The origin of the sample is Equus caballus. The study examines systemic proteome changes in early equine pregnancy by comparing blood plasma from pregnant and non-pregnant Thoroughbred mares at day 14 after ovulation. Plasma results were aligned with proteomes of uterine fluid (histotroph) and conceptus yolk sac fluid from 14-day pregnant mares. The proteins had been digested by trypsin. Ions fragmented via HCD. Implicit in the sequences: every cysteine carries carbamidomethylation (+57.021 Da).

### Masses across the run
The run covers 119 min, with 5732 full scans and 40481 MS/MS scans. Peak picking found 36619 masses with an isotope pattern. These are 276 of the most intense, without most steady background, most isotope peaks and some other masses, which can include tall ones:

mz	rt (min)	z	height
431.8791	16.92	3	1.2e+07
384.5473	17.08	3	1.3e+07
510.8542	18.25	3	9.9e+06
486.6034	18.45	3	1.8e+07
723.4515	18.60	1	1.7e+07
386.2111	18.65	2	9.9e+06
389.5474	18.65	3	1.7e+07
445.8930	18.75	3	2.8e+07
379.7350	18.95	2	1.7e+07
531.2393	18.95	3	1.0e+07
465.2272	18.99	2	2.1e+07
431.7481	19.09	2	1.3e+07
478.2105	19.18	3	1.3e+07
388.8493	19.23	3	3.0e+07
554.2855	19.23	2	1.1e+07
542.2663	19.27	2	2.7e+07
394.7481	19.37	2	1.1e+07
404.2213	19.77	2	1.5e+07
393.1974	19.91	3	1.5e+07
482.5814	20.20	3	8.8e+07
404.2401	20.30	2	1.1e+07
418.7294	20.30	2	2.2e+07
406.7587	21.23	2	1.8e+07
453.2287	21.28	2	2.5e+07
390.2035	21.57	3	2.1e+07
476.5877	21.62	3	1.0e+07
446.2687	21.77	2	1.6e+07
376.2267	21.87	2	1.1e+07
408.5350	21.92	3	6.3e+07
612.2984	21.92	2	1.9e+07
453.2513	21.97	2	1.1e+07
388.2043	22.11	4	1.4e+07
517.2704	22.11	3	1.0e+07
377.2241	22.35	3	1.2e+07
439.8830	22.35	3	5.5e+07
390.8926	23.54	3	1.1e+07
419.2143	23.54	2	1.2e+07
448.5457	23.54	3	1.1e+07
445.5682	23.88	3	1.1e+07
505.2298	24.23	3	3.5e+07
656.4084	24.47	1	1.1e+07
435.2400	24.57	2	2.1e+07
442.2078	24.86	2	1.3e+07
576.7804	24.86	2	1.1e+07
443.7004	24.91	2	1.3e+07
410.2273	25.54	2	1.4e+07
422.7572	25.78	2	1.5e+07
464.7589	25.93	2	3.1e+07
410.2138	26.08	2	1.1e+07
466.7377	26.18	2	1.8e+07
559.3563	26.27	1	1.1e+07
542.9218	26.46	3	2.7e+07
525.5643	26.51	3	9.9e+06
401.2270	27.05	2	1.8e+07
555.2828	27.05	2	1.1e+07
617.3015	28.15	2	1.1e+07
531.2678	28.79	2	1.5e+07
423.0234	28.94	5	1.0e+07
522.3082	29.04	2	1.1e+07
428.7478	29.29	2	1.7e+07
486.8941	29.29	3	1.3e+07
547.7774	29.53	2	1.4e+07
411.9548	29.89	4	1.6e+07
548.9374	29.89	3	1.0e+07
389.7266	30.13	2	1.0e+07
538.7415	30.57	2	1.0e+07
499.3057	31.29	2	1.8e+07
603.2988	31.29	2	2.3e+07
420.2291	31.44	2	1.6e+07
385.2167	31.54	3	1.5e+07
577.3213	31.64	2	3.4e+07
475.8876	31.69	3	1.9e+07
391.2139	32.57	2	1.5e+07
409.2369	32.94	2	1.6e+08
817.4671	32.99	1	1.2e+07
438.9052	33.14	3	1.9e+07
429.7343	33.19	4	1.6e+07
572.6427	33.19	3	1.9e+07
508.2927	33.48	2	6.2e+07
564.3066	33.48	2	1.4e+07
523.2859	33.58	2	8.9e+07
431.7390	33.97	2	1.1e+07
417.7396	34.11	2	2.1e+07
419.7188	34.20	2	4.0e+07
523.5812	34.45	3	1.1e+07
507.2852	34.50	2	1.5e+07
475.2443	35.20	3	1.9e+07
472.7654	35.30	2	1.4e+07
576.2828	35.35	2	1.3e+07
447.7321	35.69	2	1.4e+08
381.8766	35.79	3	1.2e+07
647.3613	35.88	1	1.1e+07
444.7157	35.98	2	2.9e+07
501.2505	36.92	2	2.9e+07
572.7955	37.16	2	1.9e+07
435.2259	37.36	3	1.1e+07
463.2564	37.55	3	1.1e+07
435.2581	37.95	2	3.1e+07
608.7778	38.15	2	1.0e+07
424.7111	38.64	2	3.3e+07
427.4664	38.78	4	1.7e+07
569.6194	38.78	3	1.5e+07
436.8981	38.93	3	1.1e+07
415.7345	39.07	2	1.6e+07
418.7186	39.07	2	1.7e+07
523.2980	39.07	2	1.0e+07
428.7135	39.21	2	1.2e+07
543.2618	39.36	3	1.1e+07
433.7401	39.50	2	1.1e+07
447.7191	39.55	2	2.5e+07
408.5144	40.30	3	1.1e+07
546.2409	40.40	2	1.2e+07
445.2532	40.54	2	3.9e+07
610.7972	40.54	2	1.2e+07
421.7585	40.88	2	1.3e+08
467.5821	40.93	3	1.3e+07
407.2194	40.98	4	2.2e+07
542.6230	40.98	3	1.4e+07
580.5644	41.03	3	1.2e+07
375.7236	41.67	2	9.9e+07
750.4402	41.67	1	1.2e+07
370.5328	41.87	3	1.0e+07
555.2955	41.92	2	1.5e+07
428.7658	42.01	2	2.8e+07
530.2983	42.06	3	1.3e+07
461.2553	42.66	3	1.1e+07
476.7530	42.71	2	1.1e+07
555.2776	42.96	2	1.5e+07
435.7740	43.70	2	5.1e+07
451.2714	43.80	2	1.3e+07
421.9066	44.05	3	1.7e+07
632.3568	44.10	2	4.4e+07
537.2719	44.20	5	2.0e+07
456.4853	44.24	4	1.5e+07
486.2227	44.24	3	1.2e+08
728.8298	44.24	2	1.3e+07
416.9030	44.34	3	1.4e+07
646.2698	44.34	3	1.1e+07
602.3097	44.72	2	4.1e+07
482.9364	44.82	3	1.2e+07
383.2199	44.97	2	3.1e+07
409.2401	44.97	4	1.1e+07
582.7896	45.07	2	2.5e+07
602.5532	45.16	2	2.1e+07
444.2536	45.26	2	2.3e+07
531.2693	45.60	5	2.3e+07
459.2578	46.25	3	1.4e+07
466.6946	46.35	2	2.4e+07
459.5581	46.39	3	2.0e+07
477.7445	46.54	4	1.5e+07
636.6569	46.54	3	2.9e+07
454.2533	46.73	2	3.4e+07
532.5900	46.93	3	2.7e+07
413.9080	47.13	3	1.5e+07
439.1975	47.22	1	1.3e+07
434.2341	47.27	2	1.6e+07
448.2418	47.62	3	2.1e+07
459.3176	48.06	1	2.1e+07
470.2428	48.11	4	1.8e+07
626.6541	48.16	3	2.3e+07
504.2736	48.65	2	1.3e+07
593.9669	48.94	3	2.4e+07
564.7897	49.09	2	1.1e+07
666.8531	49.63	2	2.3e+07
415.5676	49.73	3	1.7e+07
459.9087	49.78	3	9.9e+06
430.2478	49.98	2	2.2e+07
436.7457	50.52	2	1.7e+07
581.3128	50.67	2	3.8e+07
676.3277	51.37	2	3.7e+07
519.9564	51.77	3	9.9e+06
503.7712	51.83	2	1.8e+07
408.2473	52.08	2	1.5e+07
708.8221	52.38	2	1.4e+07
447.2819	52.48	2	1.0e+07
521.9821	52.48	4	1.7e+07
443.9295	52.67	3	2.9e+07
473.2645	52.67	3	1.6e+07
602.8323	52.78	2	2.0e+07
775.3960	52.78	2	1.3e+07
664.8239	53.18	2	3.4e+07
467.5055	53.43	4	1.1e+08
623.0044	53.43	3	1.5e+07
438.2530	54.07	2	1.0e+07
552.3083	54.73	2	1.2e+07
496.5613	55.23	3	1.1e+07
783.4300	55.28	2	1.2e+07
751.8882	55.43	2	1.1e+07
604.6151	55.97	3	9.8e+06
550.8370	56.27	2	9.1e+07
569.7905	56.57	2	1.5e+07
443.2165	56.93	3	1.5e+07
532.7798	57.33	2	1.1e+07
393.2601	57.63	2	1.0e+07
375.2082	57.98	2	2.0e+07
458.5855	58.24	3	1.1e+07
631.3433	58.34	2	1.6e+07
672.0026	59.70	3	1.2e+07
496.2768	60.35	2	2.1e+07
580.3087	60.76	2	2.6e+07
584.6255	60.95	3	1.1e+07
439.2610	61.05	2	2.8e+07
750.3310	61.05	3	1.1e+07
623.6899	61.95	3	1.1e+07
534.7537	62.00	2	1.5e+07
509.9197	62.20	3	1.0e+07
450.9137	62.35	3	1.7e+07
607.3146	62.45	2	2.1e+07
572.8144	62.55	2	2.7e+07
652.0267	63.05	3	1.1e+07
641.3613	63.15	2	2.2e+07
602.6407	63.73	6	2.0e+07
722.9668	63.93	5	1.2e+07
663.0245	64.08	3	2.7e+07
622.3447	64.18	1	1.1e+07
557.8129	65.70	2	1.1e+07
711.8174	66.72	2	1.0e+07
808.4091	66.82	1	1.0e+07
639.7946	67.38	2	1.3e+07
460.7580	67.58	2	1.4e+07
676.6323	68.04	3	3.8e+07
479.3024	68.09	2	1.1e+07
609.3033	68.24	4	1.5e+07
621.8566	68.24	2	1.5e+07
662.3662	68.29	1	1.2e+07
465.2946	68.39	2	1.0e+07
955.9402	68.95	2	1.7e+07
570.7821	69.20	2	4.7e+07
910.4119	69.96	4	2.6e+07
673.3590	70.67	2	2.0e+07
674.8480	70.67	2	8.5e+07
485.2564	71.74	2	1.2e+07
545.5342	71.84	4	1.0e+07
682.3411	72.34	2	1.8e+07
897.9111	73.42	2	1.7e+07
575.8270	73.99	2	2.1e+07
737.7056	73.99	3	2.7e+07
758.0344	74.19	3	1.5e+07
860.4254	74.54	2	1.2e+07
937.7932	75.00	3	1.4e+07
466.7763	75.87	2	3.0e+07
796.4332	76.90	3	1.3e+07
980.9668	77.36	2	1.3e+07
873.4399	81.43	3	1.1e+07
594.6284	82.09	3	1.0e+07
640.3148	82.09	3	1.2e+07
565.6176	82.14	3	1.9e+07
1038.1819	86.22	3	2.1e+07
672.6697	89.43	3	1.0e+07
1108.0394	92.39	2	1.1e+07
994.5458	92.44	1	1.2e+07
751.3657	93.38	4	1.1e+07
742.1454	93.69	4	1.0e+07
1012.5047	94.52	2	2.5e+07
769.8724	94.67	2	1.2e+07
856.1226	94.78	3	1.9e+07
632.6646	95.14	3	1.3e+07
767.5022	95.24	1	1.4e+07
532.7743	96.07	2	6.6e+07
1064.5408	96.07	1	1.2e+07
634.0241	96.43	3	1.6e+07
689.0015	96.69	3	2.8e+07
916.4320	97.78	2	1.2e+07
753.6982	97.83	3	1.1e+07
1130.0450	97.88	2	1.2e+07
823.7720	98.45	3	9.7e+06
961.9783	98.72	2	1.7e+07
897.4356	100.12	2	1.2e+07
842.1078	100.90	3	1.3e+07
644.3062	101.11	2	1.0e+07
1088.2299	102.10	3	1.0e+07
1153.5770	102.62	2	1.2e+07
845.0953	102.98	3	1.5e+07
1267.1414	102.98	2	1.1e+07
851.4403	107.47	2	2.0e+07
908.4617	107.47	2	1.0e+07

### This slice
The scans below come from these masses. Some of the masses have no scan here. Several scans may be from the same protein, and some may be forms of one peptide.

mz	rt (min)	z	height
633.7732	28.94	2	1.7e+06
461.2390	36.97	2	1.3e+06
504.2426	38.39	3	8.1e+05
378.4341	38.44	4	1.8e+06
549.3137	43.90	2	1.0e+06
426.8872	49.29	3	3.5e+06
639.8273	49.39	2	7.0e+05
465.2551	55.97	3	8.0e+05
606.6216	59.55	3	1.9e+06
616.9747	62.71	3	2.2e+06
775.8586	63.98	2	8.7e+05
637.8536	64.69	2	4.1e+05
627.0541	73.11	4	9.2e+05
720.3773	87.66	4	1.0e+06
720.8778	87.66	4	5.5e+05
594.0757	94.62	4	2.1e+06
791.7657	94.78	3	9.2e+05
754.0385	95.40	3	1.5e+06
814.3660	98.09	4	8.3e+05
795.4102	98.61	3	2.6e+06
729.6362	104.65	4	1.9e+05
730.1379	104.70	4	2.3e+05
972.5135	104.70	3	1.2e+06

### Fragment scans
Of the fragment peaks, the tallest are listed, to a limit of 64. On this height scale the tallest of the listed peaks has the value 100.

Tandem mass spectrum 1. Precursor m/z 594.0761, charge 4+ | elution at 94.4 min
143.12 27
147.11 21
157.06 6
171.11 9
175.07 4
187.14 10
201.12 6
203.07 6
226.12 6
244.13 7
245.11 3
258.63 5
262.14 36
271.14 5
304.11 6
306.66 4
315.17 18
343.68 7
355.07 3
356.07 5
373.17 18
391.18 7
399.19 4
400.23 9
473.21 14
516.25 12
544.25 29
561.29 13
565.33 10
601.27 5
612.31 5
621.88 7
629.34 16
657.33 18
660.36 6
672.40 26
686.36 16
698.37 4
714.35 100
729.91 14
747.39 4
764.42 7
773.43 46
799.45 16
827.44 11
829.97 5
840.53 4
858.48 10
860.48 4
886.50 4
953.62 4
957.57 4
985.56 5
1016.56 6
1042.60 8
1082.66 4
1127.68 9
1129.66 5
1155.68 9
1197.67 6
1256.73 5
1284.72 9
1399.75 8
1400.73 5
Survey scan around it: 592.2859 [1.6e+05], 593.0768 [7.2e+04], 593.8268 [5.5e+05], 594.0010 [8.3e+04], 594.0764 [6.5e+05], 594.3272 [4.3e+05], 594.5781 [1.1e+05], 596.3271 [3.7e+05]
Assignment: SNRDALGISDTLIRLSVGLEDK isolated at M+1 (confidence 0.99)
Labelled peaks:
143.12	LG-CO internal
147.11	y1
171.11	LG internal
175.07	SD-CO internal
201.12	IS internal
203.07	SD internal
244.13	y2-H2O
245.11	y2-NH3
262.14	y2
304.11	SDT internal
373.17	y3-H2O
391.18	y3
473.21	b4
516.25	a5
544.25	b5
561.29	y5
565.33	y10(2+)
621.88	y11(2+)
629.34	a6
657.33	b6
660.36	y6
672.40	y12(2+)
686.36	a7
714.35	b7
729.91	y13(2+)
747.39	y7
764.42	y14-H2O(2+)
773.43	y14(2+)
799.45	a8
827.44	b8
829.97	y15(2+)
858.48	y16(2+)
860.48	y8
1129.66	y10

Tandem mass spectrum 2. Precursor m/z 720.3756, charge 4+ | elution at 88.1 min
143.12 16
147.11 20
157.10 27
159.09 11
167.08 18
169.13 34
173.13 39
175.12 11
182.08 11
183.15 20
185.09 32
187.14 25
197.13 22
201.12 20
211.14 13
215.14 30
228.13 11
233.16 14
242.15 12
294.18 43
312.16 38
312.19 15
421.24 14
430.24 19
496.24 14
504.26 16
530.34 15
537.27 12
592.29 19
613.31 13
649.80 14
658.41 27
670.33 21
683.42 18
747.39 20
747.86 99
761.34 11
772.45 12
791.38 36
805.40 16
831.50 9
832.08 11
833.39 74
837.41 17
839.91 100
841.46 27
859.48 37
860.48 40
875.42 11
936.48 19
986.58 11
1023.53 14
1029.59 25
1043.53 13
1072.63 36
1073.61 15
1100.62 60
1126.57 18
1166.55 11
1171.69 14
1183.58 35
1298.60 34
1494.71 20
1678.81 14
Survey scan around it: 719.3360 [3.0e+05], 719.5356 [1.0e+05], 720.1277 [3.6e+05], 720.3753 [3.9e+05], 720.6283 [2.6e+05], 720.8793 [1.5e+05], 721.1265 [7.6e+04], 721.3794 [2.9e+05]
Assignment: LRFLQNSLGAVPSPVDCYLCNRGLK isolated at M+1 (confidence 0.99)
Labelled peaks:
147.11	y1
157.10	PS-CO internal
167.08	PS-H2O internal
169.13	VP-CO internal
173.13	SL-CO internal
185.09	PS internal
197.13	VP internal
201.12	SL internal
228.13	GAV internal
242.15	LQ internal
294.18	y5(2+)
312.16	PVD internal
421.24	b7-H2O(2+)
430.24	b7(2+)
496.24	PSPVD internal
530.34	b4
592.29	y9(2+)
649.80	y10(2+)
658.41	b5
747.39	y6
747.86	y12(2+)
772.45	b6
791.38	y13(2+)
839.91	y14(2+)
841.46	b7-H2O
859.48	b7
860.48	y7
1023.53	y8
1029.59	b9
1072.63	a10
1100.62	b10
1166.55	y9-NH3
1183.58	y9
1298.60	y10
1494.71	y12
1678.81	y14

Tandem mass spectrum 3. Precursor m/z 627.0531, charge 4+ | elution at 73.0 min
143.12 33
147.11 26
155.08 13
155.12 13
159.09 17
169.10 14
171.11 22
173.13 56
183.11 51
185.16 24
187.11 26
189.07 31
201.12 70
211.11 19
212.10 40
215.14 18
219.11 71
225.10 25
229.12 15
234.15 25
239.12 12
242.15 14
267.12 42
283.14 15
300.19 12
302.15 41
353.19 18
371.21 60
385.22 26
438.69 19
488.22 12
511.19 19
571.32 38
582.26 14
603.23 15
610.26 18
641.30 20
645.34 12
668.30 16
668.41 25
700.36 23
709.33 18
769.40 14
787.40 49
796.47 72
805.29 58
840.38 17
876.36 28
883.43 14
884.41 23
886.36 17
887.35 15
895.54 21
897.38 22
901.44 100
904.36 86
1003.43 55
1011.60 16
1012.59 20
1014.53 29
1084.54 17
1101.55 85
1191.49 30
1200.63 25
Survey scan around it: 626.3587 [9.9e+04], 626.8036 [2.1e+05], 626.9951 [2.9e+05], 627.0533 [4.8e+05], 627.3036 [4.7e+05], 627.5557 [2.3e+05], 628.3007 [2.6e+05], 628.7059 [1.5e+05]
Assignment: YMNGHSDVVMGLVSLNSESLHSK isolated at M+1 (confidence 0.99)
Labelled peaks:
143.12	GL-CO internal
147.11	y1
169.10	VS-H2O internal
171.11	GL internal
173.13	SL-CO internal
183.11	SL-H2O internal
187.11	VS internal
189.07	MG internal
201.12	SL internal
225.10	HS internal
234.15	y2
267.12	a2
300.19	LVS internal
302.15	MGL internal
353.19	y3-H2O
371.21	y3
571.32	y5
603.23	b5
700.36	y6
787.40	y7
805.29	b7
876.36	a8
883.43	y8-H2O
884.41	y8-NH3
886.36	b8-H2O
901.44	y8
904.36	b8
1003.43	b9
1014.53	y9
1084.54	y10-NH3
1101.55	y10
1191.49	b11
1200.63	y11

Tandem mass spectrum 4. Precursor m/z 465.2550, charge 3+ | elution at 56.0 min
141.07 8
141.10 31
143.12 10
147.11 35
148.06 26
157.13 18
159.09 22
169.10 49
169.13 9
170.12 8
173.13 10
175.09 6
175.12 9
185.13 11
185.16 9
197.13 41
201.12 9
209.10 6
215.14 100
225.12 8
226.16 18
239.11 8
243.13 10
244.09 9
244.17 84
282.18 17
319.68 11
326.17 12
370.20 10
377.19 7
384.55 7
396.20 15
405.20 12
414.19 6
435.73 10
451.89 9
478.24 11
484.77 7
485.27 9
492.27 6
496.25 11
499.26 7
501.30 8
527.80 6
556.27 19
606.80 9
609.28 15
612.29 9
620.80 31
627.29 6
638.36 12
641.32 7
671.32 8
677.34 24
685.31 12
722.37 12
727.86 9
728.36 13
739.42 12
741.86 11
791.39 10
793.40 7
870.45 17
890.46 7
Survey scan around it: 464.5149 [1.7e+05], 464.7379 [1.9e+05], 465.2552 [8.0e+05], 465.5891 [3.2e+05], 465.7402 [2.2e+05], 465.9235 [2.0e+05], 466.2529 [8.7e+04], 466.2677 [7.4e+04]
Assignment: ELPAIMTHASVPK (confidence 0.99)
Labelled peaks:
147.11	y1
215.14	a2
225.12	b2-H2O
226.16	y2-H2O
243.13	b2
244.17	y2
282.18	LPA internal
319.68	y6(2+)
370.20	y7(2+)
384.55	y11(3+)
435.73	y8(2+)
492.27	y9(2+)
501.30	y5
527.80	y10(2+)
638.36	y6
739.42	y7
870.45	y8

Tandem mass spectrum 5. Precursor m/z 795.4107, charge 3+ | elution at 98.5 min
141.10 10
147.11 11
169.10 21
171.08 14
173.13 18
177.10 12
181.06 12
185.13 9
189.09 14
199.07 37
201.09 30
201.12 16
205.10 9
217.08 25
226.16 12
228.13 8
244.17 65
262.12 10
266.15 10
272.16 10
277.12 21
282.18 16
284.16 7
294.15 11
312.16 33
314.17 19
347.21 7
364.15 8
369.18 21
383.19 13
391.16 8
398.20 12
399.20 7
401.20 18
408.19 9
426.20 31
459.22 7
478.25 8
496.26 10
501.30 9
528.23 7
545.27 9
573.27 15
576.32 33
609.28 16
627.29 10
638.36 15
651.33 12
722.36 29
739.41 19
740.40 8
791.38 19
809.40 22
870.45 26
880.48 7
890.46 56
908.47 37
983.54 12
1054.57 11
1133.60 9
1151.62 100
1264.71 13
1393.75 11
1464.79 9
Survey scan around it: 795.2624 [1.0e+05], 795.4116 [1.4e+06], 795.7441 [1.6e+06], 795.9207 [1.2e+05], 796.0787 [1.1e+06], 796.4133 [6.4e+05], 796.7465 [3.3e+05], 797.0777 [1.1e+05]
Relative to scan 4, this peptide measures about 990.47 Da heavier. The peaks in common include that scan's y1, y2, y5, y6, y7 and y8.
Assignment: ESLGGFESLAELPAIMTHASVPK (confidence 0.99)
Labelled peaks:
141.10	PA-CO internal
147.11	y1
169.10	PA internal
173.13	SL-CO internal
177.10	GF-CO internal
185.13	LA internal
189.09	a2
199.07	b2-H2O
201.09	AE internal
201.12	SL internal
205.10	GF internal
217.08	b2
226.16	y2-H2O
228.13	LGG internal
244.17	y2
262.12	GGF internal
266.15	SVP-H2O internal
272.16	SLA internal
277.12	FE internal
282.18	LPA internal
284.16	SVP internal
312.16	b3-H2O
314.17	LAE internal
364.15	FES internal
369.18	b4-H2O
391.16	GGFE internal
401.20	ESLA internal
426.20	b5-H2O
501.30	y5
573.27	b6-H2O
576.32	y11(2+)
638.36	y6
651.33	PAIMTH internal
739.41	y7
870.45	y8
983.54	y9
1054.57	y10
1133.60	y11-H2O
1151.62	y11
1264.71	y12
1393.75	y13
1464.79	y14

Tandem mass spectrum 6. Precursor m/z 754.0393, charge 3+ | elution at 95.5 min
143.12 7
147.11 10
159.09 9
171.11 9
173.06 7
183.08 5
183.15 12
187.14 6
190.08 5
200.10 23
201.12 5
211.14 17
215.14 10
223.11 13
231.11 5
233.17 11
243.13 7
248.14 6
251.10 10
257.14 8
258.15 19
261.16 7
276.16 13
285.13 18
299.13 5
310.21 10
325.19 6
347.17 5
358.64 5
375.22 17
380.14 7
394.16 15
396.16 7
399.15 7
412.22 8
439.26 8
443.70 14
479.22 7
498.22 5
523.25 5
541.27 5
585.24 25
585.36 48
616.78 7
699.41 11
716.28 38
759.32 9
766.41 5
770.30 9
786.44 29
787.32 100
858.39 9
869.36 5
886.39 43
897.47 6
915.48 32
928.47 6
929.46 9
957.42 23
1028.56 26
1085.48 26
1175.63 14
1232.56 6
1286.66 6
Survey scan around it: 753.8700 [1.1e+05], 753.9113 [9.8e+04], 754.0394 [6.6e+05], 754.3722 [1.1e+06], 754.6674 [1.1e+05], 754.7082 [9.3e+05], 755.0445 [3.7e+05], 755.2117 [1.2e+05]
Assignment: HFENGMAVAQFLESNPLVEK (confidence 0.99)
Labelled peaks:
143.12	AV-CO internal
147.11	y1
171.11	AV internal
183.15	PL-CO internal
200.10	AQ internal
211.14	PL internal
215.14	LE-CO internal
233.17	FL-CO internal
243.13	LE internal
257.14	a2
258.15	y2-H2O
261.16	FL internal
276.16	y2
285.13	b2
299.13	SNP internal
310.21	PLV internal
325.19	NPL internal
347.17	AQF internal
358.64	b6(2+)
375.22	y3
394.16	b7(2+)
396.16	b3-H2O
412.22	SNPL internal
439.26	PLVE internal
443.70	b8(2+)
479.22	b9(2+)
585.24	b5
585.36	y5
616.78	b11(2+)
699.41	y6
716.28	b6
759.32	a7
770.30	b7-NH3
786.44	y7
787.32	b7
858.39	a8
869.36	b8-NH3
886.39	b8
897.47	y8-H2O
915.48	y8
957.42	b9
1028.56	y9
1085.48	b10
1175.63	y10
1232.56	b11
1286.66	y11-NH3

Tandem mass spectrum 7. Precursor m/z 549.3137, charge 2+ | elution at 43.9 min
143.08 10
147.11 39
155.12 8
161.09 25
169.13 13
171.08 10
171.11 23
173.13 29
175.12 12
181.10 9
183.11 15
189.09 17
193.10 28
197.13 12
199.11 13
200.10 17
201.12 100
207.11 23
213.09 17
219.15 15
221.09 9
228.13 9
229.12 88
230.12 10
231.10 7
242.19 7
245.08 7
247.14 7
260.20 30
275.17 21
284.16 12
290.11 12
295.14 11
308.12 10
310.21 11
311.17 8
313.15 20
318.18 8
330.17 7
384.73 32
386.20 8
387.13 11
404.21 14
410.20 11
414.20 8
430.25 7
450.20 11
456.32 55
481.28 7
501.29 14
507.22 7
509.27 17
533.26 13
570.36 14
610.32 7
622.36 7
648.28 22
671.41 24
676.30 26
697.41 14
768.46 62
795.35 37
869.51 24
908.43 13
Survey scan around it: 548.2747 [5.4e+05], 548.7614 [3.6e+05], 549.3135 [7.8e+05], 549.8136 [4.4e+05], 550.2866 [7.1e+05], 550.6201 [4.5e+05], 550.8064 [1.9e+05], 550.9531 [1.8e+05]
Assignment: VETPTNPVLK (confidence 0.99)
Labelled peaks:
147.11	y1
201.12	a2
229.12	b2
242.19	y2-H2O
260.20	y2
295.14	PTN-H2O internal
310.21	PVL internal
311.17	NPV internal
313.15	PTN internal
330.17	b3
384.73	y7(2+)
410.20	PTNP internal
414.20	TPTN internal
456.32	y4
509.27	PTNPV internal
570.36	y5
622.36	PTNPVL internal
671.41	y6
768.46	y7
869.51	y8

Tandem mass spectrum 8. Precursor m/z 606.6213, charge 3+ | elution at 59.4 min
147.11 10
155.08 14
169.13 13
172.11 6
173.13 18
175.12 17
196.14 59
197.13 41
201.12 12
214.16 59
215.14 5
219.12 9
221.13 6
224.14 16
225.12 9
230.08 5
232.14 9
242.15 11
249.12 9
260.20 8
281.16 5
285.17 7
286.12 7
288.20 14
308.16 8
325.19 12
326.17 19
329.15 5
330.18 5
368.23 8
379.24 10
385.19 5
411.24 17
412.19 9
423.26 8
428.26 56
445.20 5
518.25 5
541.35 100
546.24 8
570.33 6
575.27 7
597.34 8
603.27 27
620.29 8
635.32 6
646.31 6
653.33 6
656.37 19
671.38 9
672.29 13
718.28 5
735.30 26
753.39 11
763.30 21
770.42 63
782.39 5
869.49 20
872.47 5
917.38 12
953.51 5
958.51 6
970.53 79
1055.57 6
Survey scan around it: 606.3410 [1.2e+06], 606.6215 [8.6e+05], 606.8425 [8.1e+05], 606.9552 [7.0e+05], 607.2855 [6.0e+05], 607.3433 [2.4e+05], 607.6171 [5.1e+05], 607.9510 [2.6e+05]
Assignment: RQCTGCPGMVTFYIK (confidence 0.90)
Labelled peaks:
147.11	y1
260.20	y2
285.17	b2
423.26	y3
445.20	b3
518.25	a4
546.24	b4
570.33	y4
575.27	a5
603.27	b5
671.38	y5
735.30	a6
763.30	b6
917.38	b8
958.51	y8
1055.57	y9

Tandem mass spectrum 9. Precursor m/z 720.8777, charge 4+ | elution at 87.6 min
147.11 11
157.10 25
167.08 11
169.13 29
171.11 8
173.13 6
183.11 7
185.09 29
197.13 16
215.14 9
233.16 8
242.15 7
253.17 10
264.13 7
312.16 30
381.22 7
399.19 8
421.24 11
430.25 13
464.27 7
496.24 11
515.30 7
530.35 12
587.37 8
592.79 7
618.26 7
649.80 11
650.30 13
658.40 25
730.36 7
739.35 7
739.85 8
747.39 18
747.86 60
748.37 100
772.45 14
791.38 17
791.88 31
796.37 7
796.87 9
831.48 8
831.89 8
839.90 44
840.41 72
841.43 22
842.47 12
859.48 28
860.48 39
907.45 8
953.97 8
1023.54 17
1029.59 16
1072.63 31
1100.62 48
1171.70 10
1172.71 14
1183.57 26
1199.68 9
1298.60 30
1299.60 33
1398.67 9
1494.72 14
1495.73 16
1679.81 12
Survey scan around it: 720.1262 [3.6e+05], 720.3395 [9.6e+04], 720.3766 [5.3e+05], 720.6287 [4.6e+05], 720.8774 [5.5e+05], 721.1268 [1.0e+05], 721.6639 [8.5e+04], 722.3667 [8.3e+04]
Assignment: LRFLQNSLGAVPSPVDCYLCNRGLK isolated at M+3 (confidence 0.99)
Labelled peaks:
147.11	y1
157.10	PS-CO internal
167.08	PS-H2O internal
169.13	VP-CO internal
171.11	LG internal
185.09	PS internal
197.13	VP internal
242.15	LQ internal
253.17	b2-NH3
312.16	PVD internal
381.22	VPSP internal
399.19	SPVD internal
421.24	b7-H2O(2+)
430.25	b7(2+)
496.24	PSPVD internal
515.30	b9(2+)
530.35	b4
587.37	y5
649.80	y10(2+)
650.30	y10(2+) M+1
658.40	b5
730.36	y6-NH3
739.35	y12-NH3(2+)
739.85	y12-NH3(2+) M+1
747.39	y6
747.86	y12(2+)
748.37	y12(2+) M+1
772.45	b6
791.38	y13(2+)
791.88	y13(2+) M+1
839.90	y14(2+)
840.41	y14(2+) M+1
859.48	b7
860.48	y7
1023.54	y8
1029.59	b9
1072.63	a10
1100.62	b10
1171.70	a11
1183.57	y9
1199.68	b11
1298.60	y10
1299.60	y10 M+1
1494.72	y12
1495.73	y12 M+1

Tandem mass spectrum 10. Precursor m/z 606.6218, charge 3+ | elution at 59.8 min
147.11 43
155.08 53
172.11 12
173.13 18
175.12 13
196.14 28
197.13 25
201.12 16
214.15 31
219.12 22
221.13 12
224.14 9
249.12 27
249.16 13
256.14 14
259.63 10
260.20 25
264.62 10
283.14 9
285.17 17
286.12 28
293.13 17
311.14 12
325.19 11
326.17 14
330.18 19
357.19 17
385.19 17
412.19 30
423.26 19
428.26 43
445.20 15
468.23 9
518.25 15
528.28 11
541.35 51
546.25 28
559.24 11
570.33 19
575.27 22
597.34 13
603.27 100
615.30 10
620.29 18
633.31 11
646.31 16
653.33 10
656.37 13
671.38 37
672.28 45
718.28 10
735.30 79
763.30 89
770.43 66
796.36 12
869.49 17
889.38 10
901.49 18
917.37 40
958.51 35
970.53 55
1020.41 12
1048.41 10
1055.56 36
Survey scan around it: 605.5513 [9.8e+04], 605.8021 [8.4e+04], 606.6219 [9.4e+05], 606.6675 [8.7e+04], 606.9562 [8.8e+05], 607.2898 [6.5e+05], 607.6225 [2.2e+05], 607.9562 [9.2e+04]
Same precursor as scan 8 and at about the same time. Recurring here: scan 8's b8, y1, y2, y3, y4, y5, y8 and y9.
Assignment: RQCTGCPGMVTFYIK (confidence 0.99)
Labelled peaks:
147.11	y1
155.08	PG internal
173.13	VT-CO internal
201.12	VT internal
221.13	TF-CO internal
249.12	TF internal
260.20	y2
264.62	b4-H2O(2+)
283.14	FY-CO internal
285.17	b2
286.12	PGM internal
293.13	b5-H2O(2+)
311.14	FY internal
385.19	PGMV internal
412.19	TFY internal
423.26	y3
445.20	b3
518.25	a4
528.28	y9(2+)
546.25	b4
570.33	y4
575.27	a5
603.27	b5
633.31	PGMVTF internal
671.38	y5
735.30	a6
763.30	b6
889.38	a8
901.49	y7
917.37	b8
958.51	y8
1020.41	a9
1048.41	b9
1055.56	y9

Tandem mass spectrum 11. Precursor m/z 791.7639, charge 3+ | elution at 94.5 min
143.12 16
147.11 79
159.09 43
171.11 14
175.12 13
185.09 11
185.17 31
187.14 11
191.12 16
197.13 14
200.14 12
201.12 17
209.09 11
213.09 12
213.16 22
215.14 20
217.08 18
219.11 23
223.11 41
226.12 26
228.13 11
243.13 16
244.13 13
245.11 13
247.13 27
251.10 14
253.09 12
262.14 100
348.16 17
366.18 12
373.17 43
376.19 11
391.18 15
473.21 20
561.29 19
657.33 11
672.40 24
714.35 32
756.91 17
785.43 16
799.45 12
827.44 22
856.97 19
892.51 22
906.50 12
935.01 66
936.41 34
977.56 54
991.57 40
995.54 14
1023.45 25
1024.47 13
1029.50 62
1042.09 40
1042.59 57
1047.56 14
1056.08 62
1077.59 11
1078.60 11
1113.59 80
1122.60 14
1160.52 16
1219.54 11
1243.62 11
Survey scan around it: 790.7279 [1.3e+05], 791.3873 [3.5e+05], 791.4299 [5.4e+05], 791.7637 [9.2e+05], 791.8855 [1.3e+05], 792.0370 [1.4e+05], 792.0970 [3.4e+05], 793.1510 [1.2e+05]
Assignment: SNRDALGISDTLIRLSVGLEDK isolated at M+1 (confidence 0.99)
Labelled peaks:
143.12	LG-CO internal
147.11	y1
171.11	LG internal
187.14	TL-CO internal
197.13	TL-H2O internal
201.12	IS internal
215.14	TL internal
217.08	DT internal
243.13	LE internal
244.13	y2-H2O
245.11	y2-NH3
262.14	y2
373.17	y3-H2O
391.18	y3
473.21	b4
561.29	y5
657.33	b6
672.40	y12(2+)
714.35	b7
756.91	b14(2+)
785.43	precursor-H2O(3+)
827.44	b8
856.97	b16(2+)
906.50	b17(2+)
935.01	b18(2+)
991.57	b19(2+)
1029.50	b10
1047.56	b20-NH3(2+)
1056.08	b20(2+)
1077.59	y20-NH3(2+)
1113.59	b21(2+)
1243.62	b12

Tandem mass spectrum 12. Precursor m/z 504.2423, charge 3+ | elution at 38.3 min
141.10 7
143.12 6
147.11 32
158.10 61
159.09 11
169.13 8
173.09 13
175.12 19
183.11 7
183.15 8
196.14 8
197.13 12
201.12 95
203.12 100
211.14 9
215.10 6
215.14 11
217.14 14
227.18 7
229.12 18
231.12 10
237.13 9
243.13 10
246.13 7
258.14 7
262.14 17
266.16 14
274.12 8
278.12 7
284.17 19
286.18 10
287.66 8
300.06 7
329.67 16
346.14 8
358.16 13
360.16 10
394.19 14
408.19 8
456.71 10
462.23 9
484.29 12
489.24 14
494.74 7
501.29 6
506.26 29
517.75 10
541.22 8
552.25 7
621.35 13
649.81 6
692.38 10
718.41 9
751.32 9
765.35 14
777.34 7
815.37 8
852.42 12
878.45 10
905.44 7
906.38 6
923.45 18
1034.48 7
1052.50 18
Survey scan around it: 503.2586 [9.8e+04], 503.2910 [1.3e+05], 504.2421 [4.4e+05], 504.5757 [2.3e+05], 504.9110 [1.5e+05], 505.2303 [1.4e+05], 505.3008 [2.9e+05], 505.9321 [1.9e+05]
Assignment: MVDIEACAHTVHK (confidence 0.99)
Labelled peaks:
147.11	y1
203.12	a2
231.12	b2
266.16	y2-H2O
284.17	y2
346.14	b3
358.16	DIE internal
462.23	y8(2+)
484.29	y4
517.75	y9-H2O(2+)
621.35	y5
692.38	y6
852.42	y7
905.44	y8-H2O
923.45	y8
1034.48	y9-H2O
1052.50	y9
Probably mixed in: KCIVPFDK, charge 2, m/z 503.77; its peaks: y2 262.14, b4 501.29, y4 506.26, y6 718.41, y7 878.45

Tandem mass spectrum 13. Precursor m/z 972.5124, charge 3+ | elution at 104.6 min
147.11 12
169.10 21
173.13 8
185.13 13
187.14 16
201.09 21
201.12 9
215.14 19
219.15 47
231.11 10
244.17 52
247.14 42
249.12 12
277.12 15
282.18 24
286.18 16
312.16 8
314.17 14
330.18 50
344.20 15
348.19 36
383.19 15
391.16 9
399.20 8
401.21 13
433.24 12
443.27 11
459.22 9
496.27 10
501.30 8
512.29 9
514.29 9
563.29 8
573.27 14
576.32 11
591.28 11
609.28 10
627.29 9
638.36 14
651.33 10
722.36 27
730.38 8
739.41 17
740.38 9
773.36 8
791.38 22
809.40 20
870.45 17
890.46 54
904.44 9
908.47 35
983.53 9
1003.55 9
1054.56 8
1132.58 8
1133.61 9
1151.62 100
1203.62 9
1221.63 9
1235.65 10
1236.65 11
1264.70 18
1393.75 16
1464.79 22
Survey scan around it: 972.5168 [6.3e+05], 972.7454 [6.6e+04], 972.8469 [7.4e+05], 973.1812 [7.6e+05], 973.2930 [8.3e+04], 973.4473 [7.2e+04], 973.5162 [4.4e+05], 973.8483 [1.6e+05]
Relative to scan 5, the neutral mass is about 531.31 Da heavier. Recurring here: scan 5's y8, y9, y10, y11, y11(2+), y12, y13 and y14.
Assignment: VFTLAESLGGFESLAELPAIMTHASVPK (confidence 0.99)
Labelled peaks:
147.11	y1
169.10	PA internal
173.13	SL-CO internal
185.13	LA internal
187.14	TL-CO internal
201.09	AE internal
201.12	SL internal
215.14	TL internal
219.15	a2
231.11	FT-H2O internal
244.17	y2
247.14	b2
249.12	FT internal
277.12	FE internal
282.18	LPA internal
286.18	TLA internal
314.17	LAE internal
330.18	b3-H2O
348.19	b3
391.16	GGFE internal
401.21	LAES internal
443.27	b4-H2O
501.30	y5
514.29	b5-H2O
576.32	y11(2+)
638.36	y6
651.33	PAIMTH internal
730.38	b7-H2O
739.41	y7
870.45	y8
983.53	y9
1054.56	y10
1133.61	y11-H2O
1151.62	y11
1264.70	y12
1393.75	y13
1464.79	y14

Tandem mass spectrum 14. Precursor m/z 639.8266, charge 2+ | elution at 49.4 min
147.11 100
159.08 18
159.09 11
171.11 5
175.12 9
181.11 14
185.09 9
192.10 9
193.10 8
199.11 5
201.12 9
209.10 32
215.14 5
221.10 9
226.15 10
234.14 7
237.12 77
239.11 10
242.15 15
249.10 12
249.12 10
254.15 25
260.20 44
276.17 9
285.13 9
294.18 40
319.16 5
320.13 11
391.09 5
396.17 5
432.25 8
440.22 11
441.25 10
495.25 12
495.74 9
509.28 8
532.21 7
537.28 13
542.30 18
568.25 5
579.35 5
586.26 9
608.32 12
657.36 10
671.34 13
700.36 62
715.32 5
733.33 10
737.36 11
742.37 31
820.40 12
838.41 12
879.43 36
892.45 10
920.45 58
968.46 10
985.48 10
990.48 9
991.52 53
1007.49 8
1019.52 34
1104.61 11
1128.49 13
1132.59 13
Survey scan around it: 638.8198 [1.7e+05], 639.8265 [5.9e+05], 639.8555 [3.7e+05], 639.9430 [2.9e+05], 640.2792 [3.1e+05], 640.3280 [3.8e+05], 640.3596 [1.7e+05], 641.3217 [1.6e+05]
Assignment: GTLQHAETFFK (confidence 0.99)
Labelled peaks:
147.11	y1
159.08	b2
254.15	b3-H2O
276.17	y2-H2O
294.18	y2
440.22	y7(2+)
441.25	y3
495.25	y8-H2O(2+)
495.74	y8-NH3(2+)
509.28	a5
537.28	b5
542.30	y4
608.32	b6
671.34	y5
737.36	b7
742.37	y6
820.40	b8-H2O
838.41	b8
879.43	y7
968.46	b9-NH3
985.48	b9
990.48	y8-NH3
1007.49	y8

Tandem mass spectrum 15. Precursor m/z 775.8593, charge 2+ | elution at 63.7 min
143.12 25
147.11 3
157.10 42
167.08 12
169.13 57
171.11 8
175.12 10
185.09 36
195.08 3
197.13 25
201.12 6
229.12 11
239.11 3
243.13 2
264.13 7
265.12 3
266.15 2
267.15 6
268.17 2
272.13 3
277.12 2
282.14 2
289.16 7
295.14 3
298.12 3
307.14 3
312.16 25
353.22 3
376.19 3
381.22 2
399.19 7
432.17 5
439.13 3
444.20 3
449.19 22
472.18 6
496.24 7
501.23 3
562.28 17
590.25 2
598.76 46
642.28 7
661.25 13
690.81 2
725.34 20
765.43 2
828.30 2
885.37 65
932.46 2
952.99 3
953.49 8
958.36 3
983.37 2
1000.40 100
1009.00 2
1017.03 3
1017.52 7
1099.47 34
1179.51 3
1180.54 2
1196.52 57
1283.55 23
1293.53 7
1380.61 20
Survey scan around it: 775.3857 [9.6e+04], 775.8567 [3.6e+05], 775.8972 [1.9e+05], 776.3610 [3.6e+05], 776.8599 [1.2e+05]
Assignment: AVPSPVDCYLCNR (confidence 0.99)
Labelled peaks:
143.12	a2
157.10	PS-CO internal
167.08	PS-H2O internal
169.13	VP-CO internal
171.11	b2
175.12	y1
185.09	PS internal
197.13	VP internal
264.13	PSP-H2O internal
268.17	b3
272.13	y2-NH3
282.14	PSP internal
289.16	y2
312.16	PVD internal
381.22	VPSP internal
399.19	SPVD internal
432.17	y3-NH3
439.13	DCY internal
449.19	y3
472.18	PVDC internal
496.24	PSPVD internal
562.28	y4
590.25	y9-NH3(2+)
598.76	y9(2+)
642.28	y10(2+)
690.81	y11(2+)
725.34	y5
885.37	y6
983.37	y7-NH3
1000.40	y7
1099.47	y8
1196.52	y9
1283.55	y10
1380.61	y11

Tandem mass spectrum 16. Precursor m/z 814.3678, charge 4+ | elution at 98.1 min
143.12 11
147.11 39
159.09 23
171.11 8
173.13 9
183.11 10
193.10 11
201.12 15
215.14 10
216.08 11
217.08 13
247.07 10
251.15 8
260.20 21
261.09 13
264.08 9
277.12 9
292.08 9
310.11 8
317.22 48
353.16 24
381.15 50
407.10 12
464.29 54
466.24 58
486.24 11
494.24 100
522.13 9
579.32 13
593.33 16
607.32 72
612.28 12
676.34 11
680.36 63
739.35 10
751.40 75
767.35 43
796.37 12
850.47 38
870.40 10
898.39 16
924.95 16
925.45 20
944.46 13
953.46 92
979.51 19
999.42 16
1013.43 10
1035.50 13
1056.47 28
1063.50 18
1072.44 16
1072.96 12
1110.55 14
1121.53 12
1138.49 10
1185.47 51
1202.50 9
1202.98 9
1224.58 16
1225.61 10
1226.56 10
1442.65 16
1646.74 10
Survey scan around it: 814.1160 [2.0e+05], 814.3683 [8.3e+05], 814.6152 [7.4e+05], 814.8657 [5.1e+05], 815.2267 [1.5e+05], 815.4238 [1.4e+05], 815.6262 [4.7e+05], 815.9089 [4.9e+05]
Assignment: AGDHIICMDDGYGGTNRYFMEVASEFGLK isolated at M+1 (confidence 0.99)
Labelled peaks:
143.12	VA-CO internal
147.11	y1
171.11	VA internal
217.08	SE internal
247.07	MD internal
251.15	HI internal
260.20	y2
261.09	ME internal
264.08	CM-CO internal
277.12	EF internal
292.08	CM internal
310.11	GDH internal
317.22	y3
353.16	a4
381.15	b4
407.10	CMD internal
464.29	y4
466.24	a5
494.24	b5
522.13	CMDD internal
579.32	a6
593.33	y5
607.32	b6
680.36	y6
739.35	a7
751.40	y7
767.35	b7
850.47	y8
898.39	b8
924.95	y16(2+)
925.45	y16(2+) M+1
944.46	y17-H2O(2+)
953.46	y17(2+)
979.51	y9
1013.43	b9
1063.50	y19(2+)
1110.55	y10
1185.47	b11
1202.50	b21(2+)

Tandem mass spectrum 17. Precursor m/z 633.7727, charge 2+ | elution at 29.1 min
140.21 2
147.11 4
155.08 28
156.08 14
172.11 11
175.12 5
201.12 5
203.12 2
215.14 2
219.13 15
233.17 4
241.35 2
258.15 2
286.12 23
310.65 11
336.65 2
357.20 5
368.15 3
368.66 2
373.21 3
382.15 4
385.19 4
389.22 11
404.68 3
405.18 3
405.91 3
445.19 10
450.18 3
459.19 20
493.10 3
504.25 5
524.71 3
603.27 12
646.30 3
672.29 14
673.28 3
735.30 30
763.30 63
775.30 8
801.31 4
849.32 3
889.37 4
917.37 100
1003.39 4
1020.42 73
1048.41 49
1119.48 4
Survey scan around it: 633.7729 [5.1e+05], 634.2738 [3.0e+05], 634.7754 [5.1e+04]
Compared with scan 8, this peptide measures about 551.31 Da lighter. Shared peaks include scan 8's b5, b6 and b8. Moved by the same mass: that scan's y9 to 504.25 (y5 here).
Assignment: RQCTGCPGMVT (confidence 0.99)
Labelled peaks:
155.08	PG internal
201.12	y2-H2O
219.13	y2
286.12	PGM internal
382.15	b6(2+)
385.19	PGMV internal
450.18	b8-H2O(2+)
459.19	b8(2+)
504.25	y5
524.71	b9(2+)
603.27	b5
763.30	b6
917.37	b8
1020.42	a9
1048.41	b9

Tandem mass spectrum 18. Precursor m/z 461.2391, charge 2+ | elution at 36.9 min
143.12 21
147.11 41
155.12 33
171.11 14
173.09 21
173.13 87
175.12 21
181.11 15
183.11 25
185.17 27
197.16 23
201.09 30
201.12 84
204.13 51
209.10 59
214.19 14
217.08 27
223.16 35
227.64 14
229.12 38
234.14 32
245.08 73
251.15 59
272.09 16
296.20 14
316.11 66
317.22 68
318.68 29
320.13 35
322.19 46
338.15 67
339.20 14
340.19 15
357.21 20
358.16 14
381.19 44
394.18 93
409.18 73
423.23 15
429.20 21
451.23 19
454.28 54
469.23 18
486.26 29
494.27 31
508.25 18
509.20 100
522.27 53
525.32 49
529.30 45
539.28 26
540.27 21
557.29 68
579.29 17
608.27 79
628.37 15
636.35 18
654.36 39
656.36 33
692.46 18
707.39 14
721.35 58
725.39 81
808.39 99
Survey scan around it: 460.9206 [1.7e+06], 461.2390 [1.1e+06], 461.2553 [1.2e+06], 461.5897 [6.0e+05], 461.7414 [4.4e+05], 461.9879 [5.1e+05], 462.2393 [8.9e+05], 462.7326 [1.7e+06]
Assignment: ISLVDCSK (confidence 0.99)
Labelled peaks:
147.11	y1
173.13	a2
183.11	b2-H2O
201.12	b2
234.14	y2
296.20	b3-H2O
394.18	y3
509.20	y4
608.27	y5
721.35	y6
808.39	y7
Probably mixed in: KLDEAVAEAHLGK, charge 3, m/z 460.92; its peaks: y2 204.13, y3 317.22, b3 357.21, y4 454.28, b4 486.26, y5 525.32, b5 557.29, y6 654.36, b6 656.36, y7 725.39

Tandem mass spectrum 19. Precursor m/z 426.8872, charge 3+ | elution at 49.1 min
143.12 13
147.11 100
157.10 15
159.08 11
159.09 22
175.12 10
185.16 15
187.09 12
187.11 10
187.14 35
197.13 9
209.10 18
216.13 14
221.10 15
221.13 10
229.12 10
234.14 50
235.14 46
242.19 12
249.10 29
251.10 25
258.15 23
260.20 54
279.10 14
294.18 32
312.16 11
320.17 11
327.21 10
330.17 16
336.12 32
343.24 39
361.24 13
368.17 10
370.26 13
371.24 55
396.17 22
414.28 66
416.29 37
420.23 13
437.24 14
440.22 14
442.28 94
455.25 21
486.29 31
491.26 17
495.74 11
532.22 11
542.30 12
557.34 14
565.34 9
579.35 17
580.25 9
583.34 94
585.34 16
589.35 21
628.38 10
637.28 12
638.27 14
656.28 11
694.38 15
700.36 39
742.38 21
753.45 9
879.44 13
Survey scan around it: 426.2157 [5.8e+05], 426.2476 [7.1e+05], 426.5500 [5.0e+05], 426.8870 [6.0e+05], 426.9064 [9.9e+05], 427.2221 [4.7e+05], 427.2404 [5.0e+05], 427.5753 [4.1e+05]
Same neutral mass as scan 14, at another charge and at about the same time. Recurring here: scan 14's b2, y1, y2, y4, y6, y7 and y7(2+).
Assignment: GTLQHAETFFK (confidence 0.90)
Labelled peaks:
147.11	y1
159.08	b2
221.13	y3(2+)
294.18	y2
440.22	y7(2+)
495.74	y8-NH3(2+)
542.30	y4
742.38	y6
879.44	y7

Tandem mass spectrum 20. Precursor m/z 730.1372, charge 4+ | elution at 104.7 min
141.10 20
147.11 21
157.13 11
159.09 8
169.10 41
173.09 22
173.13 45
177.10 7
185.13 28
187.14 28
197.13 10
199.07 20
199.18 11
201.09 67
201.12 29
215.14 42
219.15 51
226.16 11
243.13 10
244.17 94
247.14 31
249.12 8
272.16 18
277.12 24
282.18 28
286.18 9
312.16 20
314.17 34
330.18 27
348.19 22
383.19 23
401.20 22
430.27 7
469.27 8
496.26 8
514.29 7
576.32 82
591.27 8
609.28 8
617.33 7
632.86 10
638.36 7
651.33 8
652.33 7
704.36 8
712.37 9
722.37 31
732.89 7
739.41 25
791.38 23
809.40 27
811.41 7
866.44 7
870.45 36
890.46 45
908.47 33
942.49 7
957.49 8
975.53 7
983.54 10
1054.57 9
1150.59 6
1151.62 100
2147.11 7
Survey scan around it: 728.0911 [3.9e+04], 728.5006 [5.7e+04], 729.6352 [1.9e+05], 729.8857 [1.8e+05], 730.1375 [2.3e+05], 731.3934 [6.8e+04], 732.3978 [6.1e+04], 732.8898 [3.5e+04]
Assignment: VFTLAESLGGFESLAELPAIMTHASVPK isolated at M+2 (confidence 0.90)
Labelled peaks:
141.10	PA-CO internal
147.11	y1
157.13	LA-CO internal
169.10	PA internal
173.09	AE-CO internal
173.13	SL-CO internal
185.13	LA internal
187.14	TL-CO internal
197.13	VP internal
201.09	AE internal
201.12	SL internal
215.14	TL internal
219.15	a2
226.16	y2-H2O
243.13	EL internal
244.17	y2
247.14	b2
249.12	FT internal
272.16	SLA internal
277.12	FE internal
282.18	LPA internal
286.18	TLA internal
314.17	LAE internal
330.18	b3-H2O
348.19	b3
401.20	LAES internal
430.27	y4
514.29	b5-H2O
576.32	y11(2+)
632.86	y12(2+)
638.36	y6
732.89	y14(2+)
739.41	y7
870.45	y8
890.46	y26(3+)
983.54	y9
1054.57	y10
1151.62	y11

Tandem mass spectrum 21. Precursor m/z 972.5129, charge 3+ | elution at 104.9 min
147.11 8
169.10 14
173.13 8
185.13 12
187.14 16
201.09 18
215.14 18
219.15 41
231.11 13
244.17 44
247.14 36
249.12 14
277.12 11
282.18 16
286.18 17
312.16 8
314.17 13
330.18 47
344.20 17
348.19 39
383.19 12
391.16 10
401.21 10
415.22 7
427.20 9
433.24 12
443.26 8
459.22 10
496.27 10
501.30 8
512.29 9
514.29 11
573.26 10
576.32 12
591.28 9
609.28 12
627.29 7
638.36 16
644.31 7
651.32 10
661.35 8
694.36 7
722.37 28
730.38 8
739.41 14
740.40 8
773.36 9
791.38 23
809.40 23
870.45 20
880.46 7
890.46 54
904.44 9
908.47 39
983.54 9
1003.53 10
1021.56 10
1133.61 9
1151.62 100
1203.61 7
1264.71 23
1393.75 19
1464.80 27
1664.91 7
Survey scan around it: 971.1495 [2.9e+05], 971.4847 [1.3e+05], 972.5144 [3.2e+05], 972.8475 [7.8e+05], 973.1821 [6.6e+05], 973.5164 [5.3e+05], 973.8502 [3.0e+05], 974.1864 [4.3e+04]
The same precursor as scan 13 and at about the same time. The peaks in common include scan 13's y7, y8, y9, y11, y11(2+), y12, y13 and y14.
Assignment: VFTLAESLGGFESLAELPAIMTHASVPK (confidence 0.99)
Labelled peaks:
147.11	y1
169.10	PA internal
185.13	LA internal
187.14	TL-CO internal
201.09	AE internal
215.14	TL internal
219.15	a2
231.11	FT-H2O internal
244.17	y2
247.14	b2
249.12	FT internal
277.12	FE internal
282.18	LPA internal
286.18	TLA internal
314.17	LAE internal
330.18	b3-H2O
348.19	b3
391.16	GGFE internal
415.22	TLAE internal
443.26	b4-H2O
501.30	y5
576.32	y11(2+)
638.36	y6
651.32	PAIMTH internal
661.35	b6
730.38	b7-H2O
739.41	y7
870.45	y8
983.54	y9
1133.61	y11-H2O
1151.62	y11
1264.71	y12
1393.75	y13
1464.80	y14
1664.91	y16

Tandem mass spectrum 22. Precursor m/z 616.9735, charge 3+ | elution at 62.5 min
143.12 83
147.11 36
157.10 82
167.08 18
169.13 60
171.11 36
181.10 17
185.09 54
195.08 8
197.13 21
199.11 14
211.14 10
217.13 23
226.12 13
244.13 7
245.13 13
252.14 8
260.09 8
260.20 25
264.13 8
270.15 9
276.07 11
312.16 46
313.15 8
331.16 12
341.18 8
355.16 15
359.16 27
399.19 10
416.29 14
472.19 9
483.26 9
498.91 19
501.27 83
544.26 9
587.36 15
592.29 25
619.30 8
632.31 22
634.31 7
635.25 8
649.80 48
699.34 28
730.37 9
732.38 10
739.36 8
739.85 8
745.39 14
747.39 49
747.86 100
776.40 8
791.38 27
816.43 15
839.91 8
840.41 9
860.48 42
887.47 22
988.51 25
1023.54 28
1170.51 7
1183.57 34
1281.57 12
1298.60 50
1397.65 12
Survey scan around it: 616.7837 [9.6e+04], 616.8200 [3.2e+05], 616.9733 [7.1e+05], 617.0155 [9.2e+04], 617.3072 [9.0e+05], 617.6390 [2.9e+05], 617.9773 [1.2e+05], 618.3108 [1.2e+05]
Compared with scan 15, this peptide measures about 298.19 Da heavier. Shared peaks include that scan's b2. Moved by the same mass: that scan's y2 to 587.36 (y5 here), y3 to 747.39 (y6 here), y4 to 860.48 (y7 here), y5 to 1023.54 (y8 here), y6 to 1183.57 (y9 here).
Assignment: AVPSPVDCYLCNRGLK (confidence 0.99)
Labelled peaks:
143.12	a2
147.11	y1
157.10	PS-CO internal
167.08	PS-H2O internal
169.13	VP-CO internal
171.11	b2
185.09	PS internal
197.13	VP internal
260.20	y2
276.07	DC internal
312.16	PVD internal
399.19	SPVD internal
472.19	PVDC internal
587.36	y5
592.29	y9(2+)
635.25	PVDCY internal
649.80	y10(2+)
699.34	y11(2+)
730.37	y6-NH3
747.39	y6
747.86	y12(2+)
791.38	y13(2+)
839.91	y14(2+)
840.41	y14(2+) M+1
860.48	y7
1023.54	y8
1183.57	y9
1281.57	y10-NH3
1298.60	y10

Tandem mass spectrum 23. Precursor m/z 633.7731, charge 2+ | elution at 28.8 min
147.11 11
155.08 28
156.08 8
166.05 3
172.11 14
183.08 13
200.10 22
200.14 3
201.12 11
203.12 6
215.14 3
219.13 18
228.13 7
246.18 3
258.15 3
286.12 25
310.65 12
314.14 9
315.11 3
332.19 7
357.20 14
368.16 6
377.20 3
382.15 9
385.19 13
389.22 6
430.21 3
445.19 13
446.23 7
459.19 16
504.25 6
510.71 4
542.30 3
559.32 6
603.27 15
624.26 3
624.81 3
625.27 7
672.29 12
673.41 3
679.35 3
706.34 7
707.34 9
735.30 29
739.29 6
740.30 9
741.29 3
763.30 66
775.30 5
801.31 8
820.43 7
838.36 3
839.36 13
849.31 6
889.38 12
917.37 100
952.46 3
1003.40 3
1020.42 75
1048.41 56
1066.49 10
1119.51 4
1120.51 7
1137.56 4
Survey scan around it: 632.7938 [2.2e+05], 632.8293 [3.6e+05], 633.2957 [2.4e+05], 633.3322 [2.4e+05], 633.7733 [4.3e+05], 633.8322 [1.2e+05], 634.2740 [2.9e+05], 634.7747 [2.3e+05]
The same precursor as scan 17 and at about the same time. Recurring here: scan 17's b5, b6, b6(2+), b8, b8(2+), b9, y2 and y5.
Assignment: RQCTGCPGMVT (confidence 0.98)
Labelled peaks:
201.12	y2-H2O
219.13	y2
286.12	PGM internal
315.11	GCP internal
382.15	b6(2+)
385.19	PGMV internal
445.19	b3
459.19	b8(2+)
504.25	y5
603.27	b5
735.30	a6
763.30	b6
889.38	a8
917.37	b8
1020.42	a9
1048.41	b9

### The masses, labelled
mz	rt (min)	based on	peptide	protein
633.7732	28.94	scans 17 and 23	RQCTGCPGMVT	CTH
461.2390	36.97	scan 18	ISLVDCSK	CTH
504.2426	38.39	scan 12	MVDIEACAHTVHK	CTH
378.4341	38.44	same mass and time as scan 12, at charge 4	MVDIEACAHTVHK	CTH
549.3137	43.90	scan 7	VETPTNPVLK	CTH
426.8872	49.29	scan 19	GTLQHAETFFK	CTH
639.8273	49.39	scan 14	GTLQHAETFFK	CTH
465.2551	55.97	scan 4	ELPAIMTHASVPK	CTH
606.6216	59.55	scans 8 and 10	RQCTGCPGMVTFYIK	CTH
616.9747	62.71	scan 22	AVPSPVDCYLCNRGLK	CTH
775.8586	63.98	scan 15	AVPSPVDCYLCNR	CTH
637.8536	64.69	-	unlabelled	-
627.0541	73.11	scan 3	YMNGHSDVVMGLVSLNSESLHSK isolated at M+1	CTH
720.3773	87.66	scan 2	LRFLQNSLGAVPSPVDCYLCNRGLK isolated at M+1	CTH
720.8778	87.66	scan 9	LRFLQNSLGAVPSPVDCYLCNRGLK isolated at M+3	CTH
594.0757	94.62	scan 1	SNRDALGISDTLIRLSVGLEDK isolated at M+1	CTH
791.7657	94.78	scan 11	SNRDALGISDTLIRLSVGLEDK isolated at M+1	CTH
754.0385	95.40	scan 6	HFENGMAVAQFLESNPLVEK	CTH
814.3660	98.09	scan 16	AGDHIICMDDGYGGTNRYFMEVASEFGLK isolated at M+1	CTH
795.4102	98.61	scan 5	ESLGGFESLAELPAIMTHASVPK	CTH
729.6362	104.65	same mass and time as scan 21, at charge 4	VFTLAESLGGFESLAELPAIMTHASVPK	CTH
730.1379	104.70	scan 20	VFTLAESLGGFESLAELPAIMTHASVPK isolated at M+2	CTH
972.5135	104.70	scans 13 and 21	VFTLAESLGGFESLAELPAIMTHASVPK	CTH

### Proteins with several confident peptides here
- Scans 1, 2, 3, 4, 5, 6, 7, 8, 9, 10, 11, 12, 13, 14, 15, 16, 17, 18, 19, 20, 21, 22 and 23: 16 peptides of Cystathionine gamma-lyase (CTH, A0A9L0R180). These scans cover residues 130-166, 183-205, 240-287, 296-315, 332-357 and 361-410 of its 432 residues.